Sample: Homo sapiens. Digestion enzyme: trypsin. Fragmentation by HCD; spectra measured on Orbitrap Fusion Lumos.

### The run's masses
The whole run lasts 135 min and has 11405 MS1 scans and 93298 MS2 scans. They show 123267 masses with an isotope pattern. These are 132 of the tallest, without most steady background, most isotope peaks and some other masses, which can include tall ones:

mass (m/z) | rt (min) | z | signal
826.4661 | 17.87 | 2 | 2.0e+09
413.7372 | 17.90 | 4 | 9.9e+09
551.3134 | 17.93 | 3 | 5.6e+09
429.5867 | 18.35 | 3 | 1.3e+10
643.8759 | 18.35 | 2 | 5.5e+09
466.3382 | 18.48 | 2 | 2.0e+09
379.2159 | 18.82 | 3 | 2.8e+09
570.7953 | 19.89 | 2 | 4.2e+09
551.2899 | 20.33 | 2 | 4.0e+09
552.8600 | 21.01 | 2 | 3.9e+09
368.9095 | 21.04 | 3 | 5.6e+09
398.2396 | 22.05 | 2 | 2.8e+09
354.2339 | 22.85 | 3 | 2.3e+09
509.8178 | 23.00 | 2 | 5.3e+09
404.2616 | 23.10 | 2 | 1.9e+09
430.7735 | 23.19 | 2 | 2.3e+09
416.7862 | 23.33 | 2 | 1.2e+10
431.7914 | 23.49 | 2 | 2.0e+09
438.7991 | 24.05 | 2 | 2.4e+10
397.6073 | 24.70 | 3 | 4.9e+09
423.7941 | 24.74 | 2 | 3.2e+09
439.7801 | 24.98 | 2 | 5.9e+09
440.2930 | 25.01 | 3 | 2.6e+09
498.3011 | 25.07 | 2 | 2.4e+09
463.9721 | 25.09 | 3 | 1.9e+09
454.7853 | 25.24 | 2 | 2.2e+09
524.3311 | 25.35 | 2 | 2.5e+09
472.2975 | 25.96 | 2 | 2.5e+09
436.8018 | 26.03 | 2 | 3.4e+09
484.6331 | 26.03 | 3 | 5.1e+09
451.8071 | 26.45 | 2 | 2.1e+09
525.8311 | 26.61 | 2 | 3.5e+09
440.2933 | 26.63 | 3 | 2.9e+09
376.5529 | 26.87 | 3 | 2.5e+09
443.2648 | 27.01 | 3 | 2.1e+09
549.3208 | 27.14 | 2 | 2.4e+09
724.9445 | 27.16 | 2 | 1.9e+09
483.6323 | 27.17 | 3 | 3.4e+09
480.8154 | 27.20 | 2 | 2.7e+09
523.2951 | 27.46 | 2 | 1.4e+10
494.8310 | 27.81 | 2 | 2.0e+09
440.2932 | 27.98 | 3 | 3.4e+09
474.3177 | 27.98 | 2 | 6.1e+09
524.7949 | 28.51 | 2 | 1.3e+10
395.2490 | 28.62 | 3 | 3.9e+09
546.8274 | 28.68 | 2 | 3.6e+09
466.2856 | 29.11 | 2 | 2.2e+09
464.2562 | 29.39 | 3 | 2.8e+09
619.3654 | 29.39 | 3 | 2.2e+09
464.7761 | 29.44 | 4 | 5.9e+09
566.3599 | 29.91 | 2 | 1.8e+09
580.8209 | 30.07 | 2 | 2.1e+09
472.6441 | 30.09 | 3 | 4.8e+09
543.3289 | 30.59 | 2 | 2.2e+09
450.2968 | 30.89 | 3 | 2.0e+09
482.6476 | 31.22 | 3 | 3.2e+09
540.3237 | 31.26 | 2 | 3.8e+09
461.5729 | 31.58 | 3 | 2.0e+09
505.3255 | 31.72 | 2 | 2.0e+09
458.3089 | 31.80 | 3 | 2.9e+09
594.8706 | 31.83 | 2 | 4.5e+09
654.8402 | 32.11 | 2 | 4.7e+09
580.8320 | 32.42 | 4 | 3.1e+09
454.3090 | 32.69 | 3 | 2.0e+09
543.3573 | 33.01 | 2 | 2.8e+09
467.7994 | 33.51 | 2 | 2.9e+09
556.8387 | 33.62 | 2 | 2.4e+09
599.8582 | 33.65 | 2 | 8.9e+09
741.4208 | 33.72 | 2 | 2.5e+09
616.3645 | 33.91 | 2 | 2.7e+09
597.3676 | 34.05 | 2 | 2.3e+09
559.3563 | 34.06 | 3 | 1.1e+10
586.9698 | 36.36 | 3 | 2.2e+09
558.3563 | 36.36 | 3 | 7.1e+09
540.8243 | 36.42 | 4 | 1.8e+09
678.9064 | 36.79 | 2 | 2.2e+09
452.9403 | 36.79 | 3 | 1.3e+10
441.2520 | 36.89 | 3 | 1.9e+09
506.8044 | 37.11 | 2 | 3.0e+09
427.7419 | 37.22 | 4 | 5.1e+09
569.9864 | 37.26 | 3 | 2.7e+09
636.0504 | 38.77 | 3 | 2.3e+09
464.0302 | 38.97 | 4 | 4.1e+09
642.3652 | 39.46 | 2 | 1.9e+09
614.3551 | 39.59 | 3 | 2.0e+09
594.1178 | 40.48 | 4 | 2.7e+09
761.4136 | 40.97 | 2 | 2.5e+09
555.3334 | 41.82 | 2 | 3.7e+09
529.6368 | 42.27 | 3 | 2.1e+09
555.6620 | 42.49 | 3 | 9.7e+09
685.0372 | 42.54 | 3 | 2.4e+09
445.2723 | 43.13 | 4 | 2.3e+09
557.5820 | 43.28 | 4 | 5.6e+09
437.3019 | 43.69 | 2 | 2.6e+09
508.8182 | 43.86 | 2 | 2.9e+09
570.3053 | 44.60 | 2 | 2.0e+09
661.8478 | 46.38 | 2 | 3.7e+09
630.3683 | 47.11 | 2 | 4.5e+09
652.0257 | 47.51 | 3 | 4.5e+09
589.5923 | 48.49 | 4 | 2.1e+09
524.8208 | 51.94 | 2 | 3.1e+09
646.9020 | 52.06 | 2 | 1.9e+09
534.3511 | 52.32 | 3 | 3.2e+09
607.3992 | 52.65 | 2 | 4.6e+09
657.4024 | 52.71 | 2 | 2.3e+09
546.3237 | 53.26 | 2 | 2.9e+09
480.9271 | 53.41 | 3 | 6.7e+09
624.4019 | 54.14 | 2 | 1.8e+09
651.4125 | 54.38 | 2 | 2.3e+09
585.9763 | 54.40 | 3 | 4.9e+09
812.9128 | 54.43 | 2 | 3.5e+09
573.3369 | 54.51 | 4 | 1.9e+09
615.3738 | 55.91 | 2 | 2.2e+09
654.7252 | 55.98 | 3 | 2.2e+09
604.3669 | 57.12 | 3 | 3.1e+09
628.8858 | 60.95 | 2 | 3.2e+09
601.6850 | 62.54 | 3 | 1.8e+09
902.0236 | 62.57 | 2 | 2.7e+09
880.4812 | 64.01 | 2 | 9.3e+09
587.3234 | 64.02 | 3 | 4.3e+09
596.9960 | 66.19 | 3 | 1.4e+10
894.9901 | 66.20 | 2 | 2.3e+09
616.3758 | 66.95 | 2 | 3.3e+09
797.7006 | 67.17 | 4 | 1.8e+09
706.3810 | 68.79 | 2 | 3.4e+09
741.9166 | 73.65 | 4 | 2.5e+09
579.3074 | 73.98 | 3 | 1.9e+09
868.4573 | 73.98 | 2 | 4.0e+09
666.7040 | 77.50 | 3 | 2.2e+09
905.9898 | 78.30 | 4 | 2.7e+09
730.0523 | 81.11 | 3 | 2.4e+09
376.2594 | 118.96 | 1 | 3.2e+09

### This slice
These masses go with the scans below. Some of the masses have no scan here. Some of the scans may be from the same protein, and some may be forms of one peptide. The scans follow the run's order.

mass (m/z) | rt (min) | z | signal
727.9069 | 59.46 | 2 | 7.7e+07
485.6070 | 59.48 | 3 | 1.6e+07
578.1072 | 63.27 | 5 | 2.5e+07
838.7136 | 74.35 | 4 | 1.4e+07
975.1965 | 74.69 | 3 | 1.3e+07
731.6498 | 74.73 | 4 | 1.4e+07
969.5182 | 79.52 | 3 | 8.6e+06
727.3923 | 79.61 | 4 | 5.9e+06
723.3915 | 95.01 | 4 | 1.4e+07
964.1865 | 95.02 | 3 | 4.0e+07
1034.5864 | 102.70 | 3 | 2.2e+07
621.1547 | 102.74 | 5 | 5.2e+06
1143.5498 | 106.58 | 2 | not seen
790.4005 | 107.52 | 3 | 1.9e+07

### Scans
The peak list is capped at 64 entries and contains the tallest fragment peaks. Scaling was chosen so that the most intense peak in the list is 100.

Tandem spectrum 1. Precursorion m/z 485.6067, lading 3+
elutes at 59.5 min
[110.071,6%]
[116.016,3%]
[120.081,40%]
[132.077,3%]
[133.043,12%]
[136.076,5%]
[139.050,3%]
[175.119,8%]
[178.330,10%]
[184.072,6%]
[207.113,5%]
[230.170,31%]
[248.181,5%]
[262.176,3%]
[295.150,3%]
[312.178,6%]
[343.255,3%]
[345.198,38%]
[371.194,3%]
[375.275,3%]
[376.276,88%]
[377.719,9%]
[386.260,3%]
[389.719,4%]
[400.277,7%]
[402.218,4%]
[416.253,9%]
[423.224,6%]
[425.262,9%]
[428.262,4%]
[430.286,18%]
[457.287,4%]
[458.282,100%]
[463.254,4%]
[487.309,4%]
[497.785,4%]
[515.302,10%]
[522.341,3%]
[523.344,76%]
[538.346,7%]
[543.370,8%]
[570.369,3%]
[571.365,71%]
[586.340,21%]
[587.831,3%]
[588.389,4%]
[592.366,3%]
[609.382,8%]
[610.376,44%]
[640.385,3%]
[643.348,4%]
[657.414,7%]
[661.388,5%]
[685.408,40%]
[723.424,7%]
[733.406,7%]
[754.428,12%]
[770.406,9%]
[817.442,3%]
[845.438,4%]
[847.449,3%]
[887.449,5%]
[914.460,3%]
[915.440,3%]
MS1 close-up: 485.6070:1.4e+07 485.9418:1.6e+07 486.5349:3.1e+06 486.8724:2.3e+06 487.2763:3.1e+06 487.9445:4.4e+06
Best candidate: [TMT6plex]-DLLNC[Carbamidomethyl]SFK[TMT6plex] (prob. 99%)
Source protein: Nicotinamide phosphoribosyltransferase (NAMPT, P43490)
Fragment annotation: 376.276 [y1], 523.344 [y2], 262.176 [y2²⁺], 610.376 [y3], 770.406 [y4], 345.198 [b1], 458.282 [b2], 571.365 [b3], 685.408 [b4], 845.438 [b5], 592.366 [y3-H2O], 914.460 [b6-H2O], 915.440 [b6-NH3], 430.286 [a2], 543.370 [a3], 657.414 [a4], 817.442 [a5], 120.081 [immonium F], 133.043 [immonium C(cam)], 230.170 [intact tag]

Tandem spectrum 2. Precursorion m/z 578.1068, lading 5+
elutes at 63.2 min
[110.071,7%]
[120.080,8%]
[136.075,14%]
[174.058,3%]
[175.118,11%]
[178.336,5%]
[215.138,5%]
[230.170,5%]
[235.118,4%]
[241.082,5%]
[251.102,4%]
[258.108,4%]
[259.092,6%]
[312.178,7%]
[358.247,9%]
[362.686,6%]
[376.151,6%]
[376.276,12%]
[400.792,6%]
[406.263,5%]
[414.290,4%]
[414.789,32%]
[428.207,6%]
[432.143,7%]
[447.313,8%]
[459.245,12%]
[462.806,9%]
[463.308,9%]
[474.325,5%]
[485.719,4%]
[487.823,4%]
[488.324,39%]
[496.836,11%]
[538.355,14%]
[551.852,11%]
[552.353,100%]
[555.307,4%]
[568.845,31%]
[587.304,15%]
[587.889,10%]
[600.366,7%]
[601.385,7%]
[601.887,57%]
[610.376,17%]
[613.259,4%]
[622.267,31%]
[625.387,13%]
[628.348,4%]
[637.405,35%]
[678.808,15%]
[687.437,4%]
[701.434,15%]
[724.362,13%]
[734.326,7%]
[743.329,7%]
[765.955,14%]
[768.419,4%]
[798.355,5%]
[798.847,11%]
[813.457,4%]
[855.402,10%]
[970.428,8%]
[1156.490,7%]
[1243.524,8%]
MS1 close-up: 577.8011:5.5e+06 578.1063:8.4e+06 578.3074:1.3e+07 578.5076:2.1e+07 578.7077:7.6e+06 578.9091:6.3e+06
Best candidate: [TMT6plex]-QK[TMT6plex]IFQVAQELSGEDMHQFHR (prob. 99%)
Source protein: Translin-associated protein X (TSNAX, Q99598)
Fragment annotation: 175.118 [y1], 312.178 [y2], 459.245 [y3], 587.304 [y4], 724.362 [y5], 362.686 [y5²⁺], 855.402 [y6], 428.207 [y6²⁺], 970.428 [y7], 485.719 [y7²⁺], 1156.490 [y9], 1243.524 [y10], 622.267 [y10²⁺], 678.808 [y11²⁺], 743.329 [y12²⁺], 358.247 [b2²⁺], 414.789 [b3²⁺], 488.324 [b4²⁺], 552.353 [b5²⁺], 601.887 [b6²⁺], 637.405 [b7²⁺], 701.434 [b8²⁺], 765.955 [b9²⁺], 613.259 [y10-H2O²⁺], 734.326 [y12-H2O²⁺], 798.355 [y13-H2O²⁺], 798.847 [y13-NH3²⁺], 258.108 [internal-QE], 110.071 [immonium H], 120.080 [immonium F], 230.170 [intact tag]

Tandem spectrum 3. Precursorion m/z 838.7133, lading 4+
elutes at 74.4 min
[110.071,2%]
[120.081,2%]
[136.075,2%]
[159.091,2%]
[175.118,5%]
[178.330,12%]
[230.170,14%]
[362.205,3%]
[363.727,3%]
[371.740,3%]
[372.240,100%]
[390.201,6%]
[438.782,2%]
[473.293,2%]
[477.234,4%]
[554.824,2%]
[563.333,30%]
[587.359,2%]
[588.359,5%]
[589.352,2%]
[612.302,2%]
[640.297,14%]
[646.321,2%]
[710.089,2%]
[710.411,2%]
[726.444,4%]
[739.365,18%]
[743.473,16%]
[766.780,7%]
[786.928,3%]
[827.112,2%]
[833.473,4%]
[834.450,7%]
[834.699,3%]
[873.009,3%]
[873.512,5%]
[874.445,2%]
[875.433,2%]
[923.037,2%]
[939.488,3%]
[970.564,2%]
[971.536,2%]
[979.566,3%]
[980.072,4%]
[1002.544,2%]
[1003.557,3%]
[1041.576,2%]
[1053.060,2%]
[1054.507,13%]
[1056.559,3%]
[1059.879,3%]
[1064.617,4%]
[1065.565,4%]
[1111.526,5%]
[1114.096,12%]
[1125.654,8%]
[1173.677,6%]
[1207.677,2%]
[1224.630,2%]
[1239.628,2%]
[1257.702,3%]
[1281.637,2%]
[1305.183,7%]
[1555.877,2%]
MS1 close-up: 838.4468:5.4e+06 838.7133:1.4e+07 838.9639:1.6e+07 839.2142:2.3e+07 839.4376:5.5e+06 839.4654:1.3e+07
Best candidate: [TMT6plex]-C[Carbamidomethyl]SYVVTN[Deamidated]GLGINVFK[TMT6plex]DPVADPNK[TMT6plex]R (prob. 99%)
Source protein: Nicotinamide phosphoribosyltransferase (NAMPT, P43490)
Fragment annotation: 175.118 [y1], 743.473 [y4], 372.240 [y4²⁺], 1125.654 [y8], 563.333 [y8²⁺], 873.009 [y11²⁺], 979.566 [y13²⁺], 1064.617 [y15²⁺], 766.780 [y17³⁺], 1257.702 [y19²⁺], 390.201 [b1], 477.234 [b2], 640.297 [b3], 739.365 [b4], 939.488 [b6], 1054.507 [b7], 1111.526 [b8], 1281.637 [b10], 1114.096 [b16²⁺], 1305.183 [b20²⁺], 726.444 [y4-NH3], 363.727 [y4-NH3²⁺], 554.824 [y8-NH3²⁺], 970.564 [y13-H2O²⁺], 362.205 [a1], 612.302 [a3], 834.450 [parent-NH3⁴⁺], 473.293 [internal-K[TMT6plex]D], 120.081 [immonium F], 136.075 [immonium Y], 230.170 [intact tag], 834.699 [parent-NH3⁴⁺ M+1], 873.512 [y11²⁺ M+1], 980.072 [y13²⁺ M+1]

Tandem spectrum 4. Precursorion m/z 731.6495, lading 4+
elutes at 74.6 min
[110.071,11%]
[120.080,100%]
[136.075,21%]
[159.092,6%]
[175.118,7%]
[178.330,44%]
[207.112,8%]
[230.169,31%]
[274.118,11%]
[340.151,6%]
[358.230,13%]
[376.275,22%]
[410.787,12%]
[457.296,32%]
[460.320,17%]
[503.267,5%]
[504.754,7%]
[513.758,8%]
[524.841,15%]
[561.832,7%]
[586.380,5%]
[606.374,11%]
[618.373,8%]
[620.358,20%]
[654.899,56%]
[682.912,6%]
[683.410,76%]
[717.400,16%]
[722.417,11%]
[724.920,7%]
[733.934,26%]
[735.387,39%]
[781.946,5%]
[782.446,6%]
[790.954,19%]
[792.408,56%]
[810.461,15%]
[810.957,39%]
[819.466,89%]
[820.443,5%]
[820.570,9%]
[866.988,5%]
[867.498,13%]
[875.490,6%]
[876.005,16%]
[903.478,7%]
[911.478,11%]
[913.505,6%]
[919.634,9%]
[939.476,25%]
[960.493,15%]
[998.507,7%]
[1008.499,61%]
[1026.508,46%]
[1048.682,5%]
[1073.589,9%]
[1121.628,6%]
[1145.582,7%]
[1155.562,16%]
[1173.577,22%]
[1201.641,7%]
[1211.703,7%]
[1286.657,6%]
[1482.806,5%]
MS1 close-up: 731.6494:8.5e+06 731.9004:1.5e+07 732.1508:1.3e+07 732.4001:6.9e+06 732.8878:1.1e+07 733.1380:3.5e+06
Best candidate: [TMT6plex]-QVYDGFSFIGNTGPYEVSK[TMT6plex]K[TMT6plex] (prob. 99%)
Source protein: Translin-associated protein X (TSNAX, Q99598)
Fragment annotation: 376.275 [y1], 820.570 [y3], 410.787 [y3²⁺], 919.634 [y4], 460.320 [y4²⁺], 1048.682 [y5], 524.841 [y5²⁺], 606.374 [y6²⁺], 654.899 [y7²⁺], 683.410 [y8²⁺], 733.934 [y9²⁺], 790.954 [y10²⁺], 819.466 [y11²⁺], 876.005 [y12²⁺], 358.230 [b1], 457.296 [b2], 620.358 [b3], 735.387 [b4], 792.408 [b5], 939.476 [b6], 1026.508 [b7], 1173.577 [b8], 1286.657 [b9], 781.946 [y10-H2O²⁺], 782.446 [y10-NH3²⁺], 810.461 [y11-H2O²⁺], 810.957 [y11-NH3²⁺], 867.498 [y12-NH3²⁺], 1008.499 [b7-H2O], 1155.562 [b8-H2O], 911.478 [a6], 998.507 [a7], 1145.582 [a8], 120.080 [immonium F], 136.075 [immonium Y], 230.169 [intact tag]

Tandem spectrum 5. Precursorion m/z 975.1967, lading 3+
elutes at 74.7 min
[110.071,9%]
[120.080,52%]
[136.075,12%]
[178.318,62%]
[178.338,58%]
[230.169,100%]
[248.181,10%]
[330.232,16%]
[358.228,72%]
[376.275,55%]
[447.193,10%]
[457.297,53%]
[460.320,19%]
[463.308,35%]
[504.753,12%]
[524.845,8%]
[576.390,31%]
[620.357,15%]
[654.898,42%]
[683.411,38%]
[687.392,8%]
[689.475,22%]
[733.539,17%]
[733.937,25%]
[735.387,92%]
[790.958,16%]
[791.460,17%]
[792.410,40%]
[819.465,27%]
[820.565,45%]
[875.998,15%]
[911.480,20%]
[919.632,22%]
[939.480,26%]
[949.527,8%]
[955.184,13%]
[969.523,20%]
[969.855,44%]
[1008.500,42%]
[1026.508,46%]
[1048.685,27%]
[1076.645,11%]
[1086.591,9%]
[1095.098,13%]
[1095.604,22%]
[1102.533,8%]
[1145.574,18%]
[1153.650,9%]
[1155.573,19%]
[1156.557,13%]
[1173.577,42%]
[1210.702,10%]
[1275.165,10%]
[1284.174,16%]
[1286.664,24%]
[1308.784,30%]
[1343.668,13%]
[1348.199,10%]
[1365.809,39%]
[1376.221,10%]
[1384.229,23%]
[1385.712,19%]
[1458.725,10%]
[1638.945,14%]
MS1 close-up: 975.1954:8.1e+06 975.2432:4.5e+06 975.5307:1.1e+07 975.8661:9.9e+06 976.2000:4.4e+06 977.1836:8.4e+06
The same neutral mass as scan 4, in a different charge state and at about the same time. Recurring here: that scan's y5, y5²⁺, y7²⁺, y8²⁺, y9²⁺, y10²⁺, y11²⁺ and y12²⁺.
Best candidate: [TMT6plex]-QVYDGFSFIGNTGPYEVSK[TMT6plex]K[TMT6plex] (prob. 99%)
Source protein: Translin-associated protein X (TSNAX, Q99598)
Fragment annotation: 376.275 [y1], 733.539 [y2], 820.565 [y3], 919.632 [y4], 460.320 [y4²⁺], 1048.685 [y5], 524.845 [y5²⁺], 1308.784 [y7], 654.898 [y7²⁺], 1365.809 [y8], 683.411 [y8²⁺], 733.937 [y9²⁺], 790.958 [y10²⁺], 819.465 [y11²⁺], 875.998 [y12²⁺], 949.527 [y13²⁺], 1095.098 [y16²⁺], 358.228 [b1], 457.297 [b2], 620.357 [b3], 735.387 [b4], 792.410 [b5], 939.480 [b6], 1026.508 [b7], 1173.577 [b8], 1286.664 [b9], 1343.668 [b10], 1086.591 [y16-NH3²⁺], 1275.165 [y19-NH3²⁺], 1008.500 [b7-H2O], 1155.573 [b8-H2O], 1156.557 [b8-NH3], 330.232 [a1], 911.480 [a6], 1145.574 [a8], 969.523 [parent-NH3³⁺], 120.080 [immonium F], 136.075 [immonium Y], 230.169 [intact tag], 791.460 [y10²⁺ M+1], 969.855 [parent-NH3³⁺ M+1], 1095.604 [y16²⁺ M+1]

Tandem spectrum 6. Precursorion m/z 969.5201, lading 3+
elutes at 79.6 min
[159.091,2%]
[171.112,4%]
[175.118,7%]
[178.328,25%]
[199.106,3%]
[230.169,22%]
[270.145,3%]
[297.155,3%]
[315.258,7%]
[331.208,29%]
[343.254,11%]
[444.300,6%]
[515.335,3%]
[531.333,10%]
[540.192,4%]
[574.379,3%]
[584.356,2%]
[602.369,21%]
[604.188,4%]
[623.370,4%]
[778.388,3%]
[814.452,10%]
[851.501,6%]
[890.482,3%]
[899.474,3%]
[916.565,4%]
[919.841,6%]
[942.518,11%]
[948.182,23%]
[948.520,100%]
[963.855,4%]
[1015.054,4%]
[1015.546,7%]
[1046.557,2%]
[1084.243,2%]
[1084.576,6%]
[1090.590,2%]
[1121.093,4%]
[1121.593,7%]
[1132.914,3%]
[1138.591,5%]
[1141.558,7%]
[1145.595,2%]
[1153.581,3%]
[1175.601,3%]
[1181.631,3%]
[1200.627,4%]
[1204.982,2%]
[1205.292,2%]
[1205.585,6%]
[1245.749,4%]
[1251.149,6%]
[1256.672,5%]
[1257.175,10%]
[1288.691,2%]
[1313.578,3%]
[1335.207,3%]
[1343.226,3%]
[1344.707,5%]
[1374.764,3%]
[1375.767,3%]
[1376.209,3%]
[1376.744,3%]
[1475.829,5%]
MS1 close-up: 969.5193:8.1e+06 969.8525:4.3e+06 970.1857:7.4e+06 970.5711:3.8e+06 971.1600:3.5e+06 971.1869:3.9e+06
Best candidate: [TMT6plex]-ITSAPDM[Oxidation]EDILTESEIK[TMT6plex]LDGVR (prob. 99%)
Source protein: Translin-associated protein X (TSNAX, Q99598)
Fragment annotation: 175.118 [y1], 331.208 [y3], 916.565 [y6], 515.335 [y7²⁺], 1245.749 [y9], 623.370 [y9²⁺], 1374.764 [y10], 1475.829 [y11], 851.501 [y13²⁺], 343.254 [b1], 444.300 [b2], 531.333 [b3], 602.369 [b4], 814.452 [b6], 1288.691 [b19²⁺], 584.356 [b4-H2O], 1141.558 [b9-CH4SO], 315.258 [a1], 574.379 [a4], 948.182 [parent-CH4SO³⁺], 963.855 [parent-NH3³⁺], 604.188 [internal-PDM[Oxidation]ED], 230.169 [intact tag], 1375.767 [y10 M+1]

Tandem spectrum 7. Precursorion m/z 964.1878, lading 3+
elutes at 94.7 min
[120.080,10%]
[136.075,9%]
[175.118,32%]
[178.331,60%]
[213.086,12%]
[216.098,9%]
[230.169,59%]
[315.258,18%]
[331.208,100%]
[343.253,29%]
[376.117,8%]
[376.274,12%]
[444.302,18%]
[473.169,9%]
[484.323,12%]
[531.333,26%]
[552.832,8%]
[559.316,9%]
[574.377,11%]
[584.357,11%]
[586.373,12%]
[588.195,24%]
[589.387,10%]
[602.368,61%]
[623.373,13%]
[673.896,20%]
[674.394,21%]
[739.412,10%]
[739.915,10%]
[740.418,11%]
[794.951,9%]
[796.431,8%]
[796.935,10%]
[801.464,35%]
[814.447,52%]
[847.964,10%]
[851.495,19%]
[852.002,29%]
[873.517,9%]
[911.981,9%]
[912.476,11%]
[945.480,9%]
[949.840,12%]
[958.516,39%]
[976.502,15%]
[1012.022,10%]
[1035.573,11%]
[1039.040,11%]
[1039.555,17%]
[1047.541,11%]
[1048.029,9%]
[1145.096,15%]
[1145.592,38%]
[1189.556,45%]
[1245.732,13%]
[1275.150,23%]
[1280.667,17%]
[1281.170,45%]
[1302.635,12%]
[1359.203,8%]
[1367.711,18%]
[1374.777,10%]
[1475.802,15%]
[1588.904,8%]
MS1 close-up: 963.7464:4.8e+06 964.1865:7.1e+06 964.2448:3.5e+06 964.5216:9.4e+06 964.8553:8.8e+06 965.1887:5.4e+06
Relative to scan 6, the neutral mass is about 16.00 Da lighter. Shared peaks include scan 6's b6, y1, y3, y9, y9²⁺, y10, y11 and y13²⁺. Shifted by that mass, divided by the ion's charge: that scan's b19²⁺ to 1280.667.
Best candidate: [TMT6plex]-ITSAPDMEDILTESEIK[TMT6plex]LDGVR (prob. 99%)
Source protein: Translin-associated protein X (TSNAX, Q99598)
Fragment annotation: 175.118 [y1], 331.208 [y3], 559.316 [y5], 1245.732 [y9], 623.373 [y9²⁺], 1374.777 [y10], 1475.802 [y11], 1588.904 [y12], 794.951 [y12²⁺], 851.495 [y13²⁺], 1039.040 [y16²⁺], 1145.096 [y18²⁺], 343.253 [b1], 444.302 [b2], 531.333 [b3], 602.368 [b4], 814.447 [b6], 945.480 [b7], 1189.556 [b9], 1302.635 [b10], 1280.667 [b19²⁺], 584.357 [b4-H2O], 796.431 [b6-H2O], 315.258 [a1], 574.377 [a4], 958.516 [parent-NH3³⁺], 213.086 [internal-PD], 376.117 [internal-DME], 473.169 [internal-PDME], 586.373 [internal-K[TMT6plex]LD], 588.195 [internal-PDMED], 230.169 [intact tag], 852.002 [y13²⁺ M+1], 1145.592 [y18²⁺ M+1], 1281.170 [b19²⁺ M+1]

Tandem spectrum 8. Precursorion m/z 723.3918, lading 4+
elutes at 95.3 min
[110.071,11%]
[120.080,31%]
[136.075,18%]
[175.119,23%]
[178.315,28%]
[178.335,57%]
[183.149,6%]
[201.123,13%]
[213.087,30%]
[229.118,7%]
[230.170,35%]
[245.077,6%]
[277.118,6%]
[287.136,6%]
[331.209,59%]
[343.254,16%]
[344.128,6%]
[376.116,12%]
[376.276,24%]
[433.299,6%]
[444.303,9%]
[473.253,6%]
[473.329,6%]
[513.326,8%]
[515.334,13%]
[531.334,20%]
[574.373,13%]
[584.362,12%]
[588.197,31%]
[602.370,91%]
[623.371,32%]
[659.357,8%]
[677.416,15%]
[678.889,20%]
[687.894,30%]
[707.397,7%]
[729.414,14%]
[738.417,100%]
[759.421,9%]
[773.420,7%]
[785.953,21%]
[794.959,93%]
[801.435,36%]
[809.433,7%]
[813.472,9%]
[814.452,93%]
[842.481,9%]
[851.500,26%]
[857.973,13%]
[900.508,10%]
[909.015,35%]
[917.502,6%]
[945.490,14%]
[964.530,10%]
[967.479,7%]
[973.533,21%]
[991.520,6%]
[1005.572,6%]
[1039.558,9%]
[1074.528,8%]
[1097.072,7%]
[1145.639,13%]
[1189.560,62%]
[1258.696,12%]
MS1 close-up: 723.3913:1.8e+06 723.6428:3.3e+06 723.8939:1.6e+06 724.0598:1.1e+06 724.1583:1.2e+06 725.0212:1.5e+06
The same neutral mass as scan 7, in a different charge state. Recurring here: that scan's b6, b7, b9, y1, y3, y9²⁺, y12²⁺ and y13²⁺.
Best candidate: [TMT6plex]-ITSAPDMEDILTESEIK[TMT6plex]LDGVR (prob. 99%)
Source protein: Translin-associated protein X (TSNAX, Q99598)
Fragment annotation: 175.119 [y1], 331.209 [y3], 515.334 [y7²⁺], 623.371 [y9²⁺], 687.894 [y10²⁺], 738.417 [y11²⁺], 794.959 [y12²⁺], 851.500 [y13²⁺], 909.015 [y14²⁺], 973.533 [y15²⁺], 343.254 [b1], 444.303 [b2], 531.334 [b3], 602.370 [b4], 814.452 [b6], 945.490 [b7], 1074.528 [b8], 1189.560 [b9], 678.889 [y10-H2O²⁺], 729.414 [y11-H2O²⁺], 785.953 [y12-H2O²⁺], 900.508 [y14-NH3²⁺], 964.530 [y15-H2O²⁺], 513.326 [b3-H2O], 584.362 [b4-H2O], 574.373 [a4], 917.502 [a7], 201.123 [internal-DI-CO], 213.087 [internal-PD], 229.118 [internal-DI], 245.077 [internal-ED], 344.128 [internal-PDM], 376.116 [internal-DME], 588.197 [internal-PDMED], 230.170 [intact tag]

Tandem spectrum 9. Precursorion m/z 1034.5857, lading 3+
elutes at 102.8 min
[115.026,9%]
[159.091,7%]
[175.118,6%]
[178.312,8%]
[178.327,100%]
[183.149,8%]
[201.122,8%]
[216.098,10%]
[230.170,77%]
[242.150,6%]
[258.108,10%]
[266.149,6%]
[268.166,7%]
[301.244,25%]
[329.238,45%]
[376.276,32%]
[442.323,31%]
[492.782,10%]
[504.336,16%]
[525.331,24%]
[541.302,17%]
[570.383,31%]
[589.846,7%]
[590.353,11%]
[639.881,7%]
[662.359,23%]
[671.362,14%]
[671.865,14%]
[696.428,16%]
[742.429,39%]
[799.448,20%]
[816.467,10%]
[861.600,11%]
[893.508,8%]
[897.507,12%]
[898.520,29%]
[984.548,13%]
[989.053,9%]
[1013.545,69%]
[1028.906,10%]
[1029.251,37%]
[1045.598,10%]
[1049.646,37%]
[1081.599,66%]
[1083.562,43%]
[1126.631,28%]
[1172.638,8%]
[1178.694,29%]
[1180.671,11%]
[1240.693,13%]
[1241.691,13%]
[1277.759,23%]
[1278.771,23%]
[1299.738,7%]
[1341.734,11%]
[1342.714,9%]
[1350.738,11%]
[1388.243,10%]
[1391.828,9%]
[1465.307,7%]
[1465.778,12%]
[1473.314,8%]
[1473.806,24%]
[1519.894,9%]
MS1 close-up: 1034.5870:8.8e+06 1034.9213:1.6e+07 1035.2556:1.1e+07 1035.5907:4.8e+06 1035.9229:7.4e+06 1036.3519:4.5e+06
Best candidate: [TMT6plex]-VIQGDGVDINTLQEIVEGMK[TMT6plex]QK[TMT6plex] (prob. 99%)
Source protein: Nicotinamide phosphoribosyltransferase (NAMPT, P43490)
Fragment annotation: 376.276 [y1], 504.336 [y2], 861.600 [y3], 1049.646 [y5], 525.331 [y5²⁺], 1178.694 [y6], 589.846 [y6²⁺], 1277.759 [y7], 1519.894 [y9], 1180.671 [y17²⁺], 329.238 [b1], 442.323 [b2], 570.383 [b3], 742.429 [b5], 799.448 [b6], 898.520 [b7], 1013.545 [b8], 1126.631 [b9], 1240.693 [b10], 1341.734 [b11], 301.244 [a1], 1028.906 [parent-NH3³⁺], 216.098 [internal-NT], 242.150 [internal-IQ], 258.108 [internal-QE], 230.170 [intact tag], 1241.691 [b10 M+1], 1278.771 [y7 M+1]

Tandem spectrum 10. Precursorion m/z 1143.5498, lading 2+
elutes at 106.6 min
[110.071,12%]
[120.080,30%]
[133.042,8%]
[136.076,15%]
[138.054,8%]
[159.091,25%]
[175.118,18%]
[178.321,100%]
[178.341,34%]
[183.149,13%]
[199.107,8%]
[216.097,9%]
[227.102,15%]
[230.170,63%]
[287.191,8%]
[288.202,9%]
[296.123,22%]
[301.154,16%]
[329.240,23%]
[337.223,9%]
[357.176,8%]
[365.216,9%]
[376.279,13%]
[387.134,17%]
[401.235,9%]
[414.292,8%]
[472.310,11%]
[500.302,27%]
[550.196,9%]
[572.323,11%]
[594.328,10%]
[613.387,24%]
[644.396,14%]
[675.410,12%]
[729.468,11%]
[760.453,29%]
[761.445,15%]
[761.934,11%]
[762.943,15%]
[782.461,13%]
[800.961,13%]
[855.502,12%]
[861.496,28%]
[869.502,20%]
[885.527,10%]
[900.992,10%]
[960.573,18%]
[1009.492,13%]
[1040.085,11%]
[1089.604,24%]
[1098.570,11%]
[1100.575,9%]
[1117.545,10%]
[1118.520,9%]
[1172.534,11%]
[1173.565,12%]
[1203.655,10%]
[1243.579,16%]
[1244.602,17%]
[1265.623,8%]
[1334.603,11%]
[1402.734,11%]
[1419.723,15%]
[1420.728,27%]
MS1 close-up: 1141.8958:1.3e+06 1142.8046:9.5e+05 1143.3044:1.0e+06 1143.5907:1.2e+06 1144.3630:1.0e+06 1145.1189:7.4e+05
Best candidate: [TMT6plex]-GNVLFTVENTDPEC[Carbamidomethyl]YWL (prob. 99%)
Source protein: Nicotinamide phosphoribosyltransferase (NAMPT, P43490)
Fragment annotation: 287.191 [b1], 401.235 [b2], 500.302 [b3], 613.387 [b4], 760.453 [b5], 861.496 [b6], 960.573 [b7], 1089.604 [b8], 1203.655 [b9], 1419.723 [b11], 472.310 [a3], 387.134 [internal-PEC[Carbamidomethyl]], 550.196 [internal-PEC[Carbamidomethyl]Y], 120.080 [immonium F], 133.042 [immonium C(cam)], 136.076 [immonium Y], 159.091 [immonium W], 230.170 [intact tag]

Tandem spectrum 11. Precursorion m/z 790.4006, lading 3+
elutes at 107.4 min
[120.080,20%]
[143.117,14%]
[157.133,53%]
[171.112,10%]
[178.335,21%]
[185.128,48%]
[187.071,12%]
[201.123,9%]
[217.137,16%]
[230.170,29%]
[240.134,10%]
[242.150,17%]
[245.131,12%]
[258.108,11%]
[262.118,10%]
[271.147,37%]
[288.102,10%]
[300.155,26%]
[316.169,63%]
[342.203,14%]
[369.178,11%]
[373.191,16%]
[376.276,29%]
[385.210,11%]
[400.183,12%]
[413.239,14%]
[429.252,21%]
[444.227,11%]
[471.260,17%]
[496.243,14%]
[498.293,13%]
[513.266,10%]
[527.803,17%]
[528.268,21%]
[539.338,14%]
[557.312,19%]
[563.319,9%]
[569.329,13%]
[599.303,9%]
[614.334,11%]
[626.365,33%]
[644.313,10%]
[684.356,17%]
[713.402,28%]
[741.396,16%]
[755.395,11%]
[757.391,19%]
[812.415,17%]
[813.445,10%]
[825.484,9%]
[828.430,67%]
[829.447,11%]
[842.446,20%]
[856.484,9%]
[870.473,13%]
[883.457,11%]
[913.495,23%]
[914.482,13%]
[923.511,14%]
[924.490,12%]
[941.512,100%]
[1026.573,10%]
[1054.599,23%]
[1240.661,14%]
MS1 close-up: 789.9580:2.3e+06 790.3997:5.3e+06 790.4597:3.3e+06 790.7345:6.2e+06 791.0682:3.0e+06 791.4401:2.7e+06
Best candidate: [Acetyl]-MNPAAEAEFNILLATDSYK[TMT6plex] (prob. 90%)
Source protein: Nicotinamide phosphoribosyltransferase (NAMPT, P43490)
Fragment annotation: 376.276 [y1], 539.338 [y2], 626.365 [y3], 741.396 [y4], 842.446 [y5], 913.495 [y6], 1026.573 [y7], 288.102 [b2], 813.445 [y12-NH3²⁺], 120.080 [immonium F], 230.170 [intact tag]

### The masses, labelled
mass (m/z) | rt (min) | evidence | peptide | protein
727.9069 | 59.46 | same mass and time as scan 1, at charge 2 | [TMT6plex]-DLLNC[Carbamidomethyl]SFK[TMT6plex] | NAMPT
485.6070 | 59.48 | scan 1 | [TMT6plex]-DLLNC[Carbamidomethyl]SFK[TMT6plex] | NAMPT
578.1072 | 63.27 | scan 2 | [TMT6plex]-QK[TMT6plex]IFQVAQELSGEDMHQFHR | TSNAX
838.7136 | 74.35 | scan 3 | [TMT6plex]-C[Carbamidomethyl]SYVVTN[Deamidated]GLGINVFK[TMT6plex]DPVADPNK[TMT6plex]R | NAMPT
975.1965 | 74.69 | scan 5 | [TMT6plex]-QVYDGFSFIGNTGPYEVSK[TMT6plex]K[TMT6plex] | TSNAX
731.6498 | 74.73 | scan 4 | [TMT6plex]-QVYDGFSFIGNTGPYEVSK[TMT6plex]K[TMT6plex] | TSNAX
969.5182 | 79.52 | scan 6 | [TMT6plex]-ITSAPDM[Oxidation]EDILTESEIK[TMT6plex]LDGVR | TSNAX
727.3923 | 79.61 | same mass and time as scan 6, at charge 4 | [TMT6plex]-ITSAPDM[Oxidation]EDILTESEIK[TMT6plex]LDGVR | TSNAX
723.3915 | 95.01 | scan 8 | [TMT6plex]-ITSAPDMEDILTESEIK[TMT6plex]LDGVR | TSNAX
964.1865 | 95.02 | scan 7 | [TMT6plex]-ITSAPDMEDILTESEIK[TMT6plex]LDGVR | TSNAX
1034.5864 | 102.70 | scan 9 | [TMT6plex]-VIQGDGVDINTLQEIVEGMK[TMT6plex]QK[TMT6plex] | NAMPT
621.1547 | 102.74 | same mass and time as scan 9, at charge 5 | [TMT6plex]-VIQGDGVDINTLQEIVEGMK[TMT6plex]QK[TMT6plex] | NAMPT
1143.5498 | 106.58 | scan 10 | [TMT6plex]-GNVLFTVENTDPEC[Carbamidomethyl]YWL | NAMPT
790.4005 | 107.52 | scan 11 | [Acetyl]-MNPAAEAEFNILLATDSYK[TMT6plex] | NAMPT

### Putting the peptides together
- Scans 1, 3, 9, 10 and 11: 5 peptides of Nicotinamide phosphoribosyltransferase (NAMPT, P43490). These scans cover residues 1-19, 128-144, 350-371 and 393-424 of its 491 residues.
- Scans 2, 4, 5, 6, 7 and 8: 3 peptides of Translin-associated protein X (TSNAX, Q99598). These scans cover residues 77-118 and 223-242 of its 290 residues.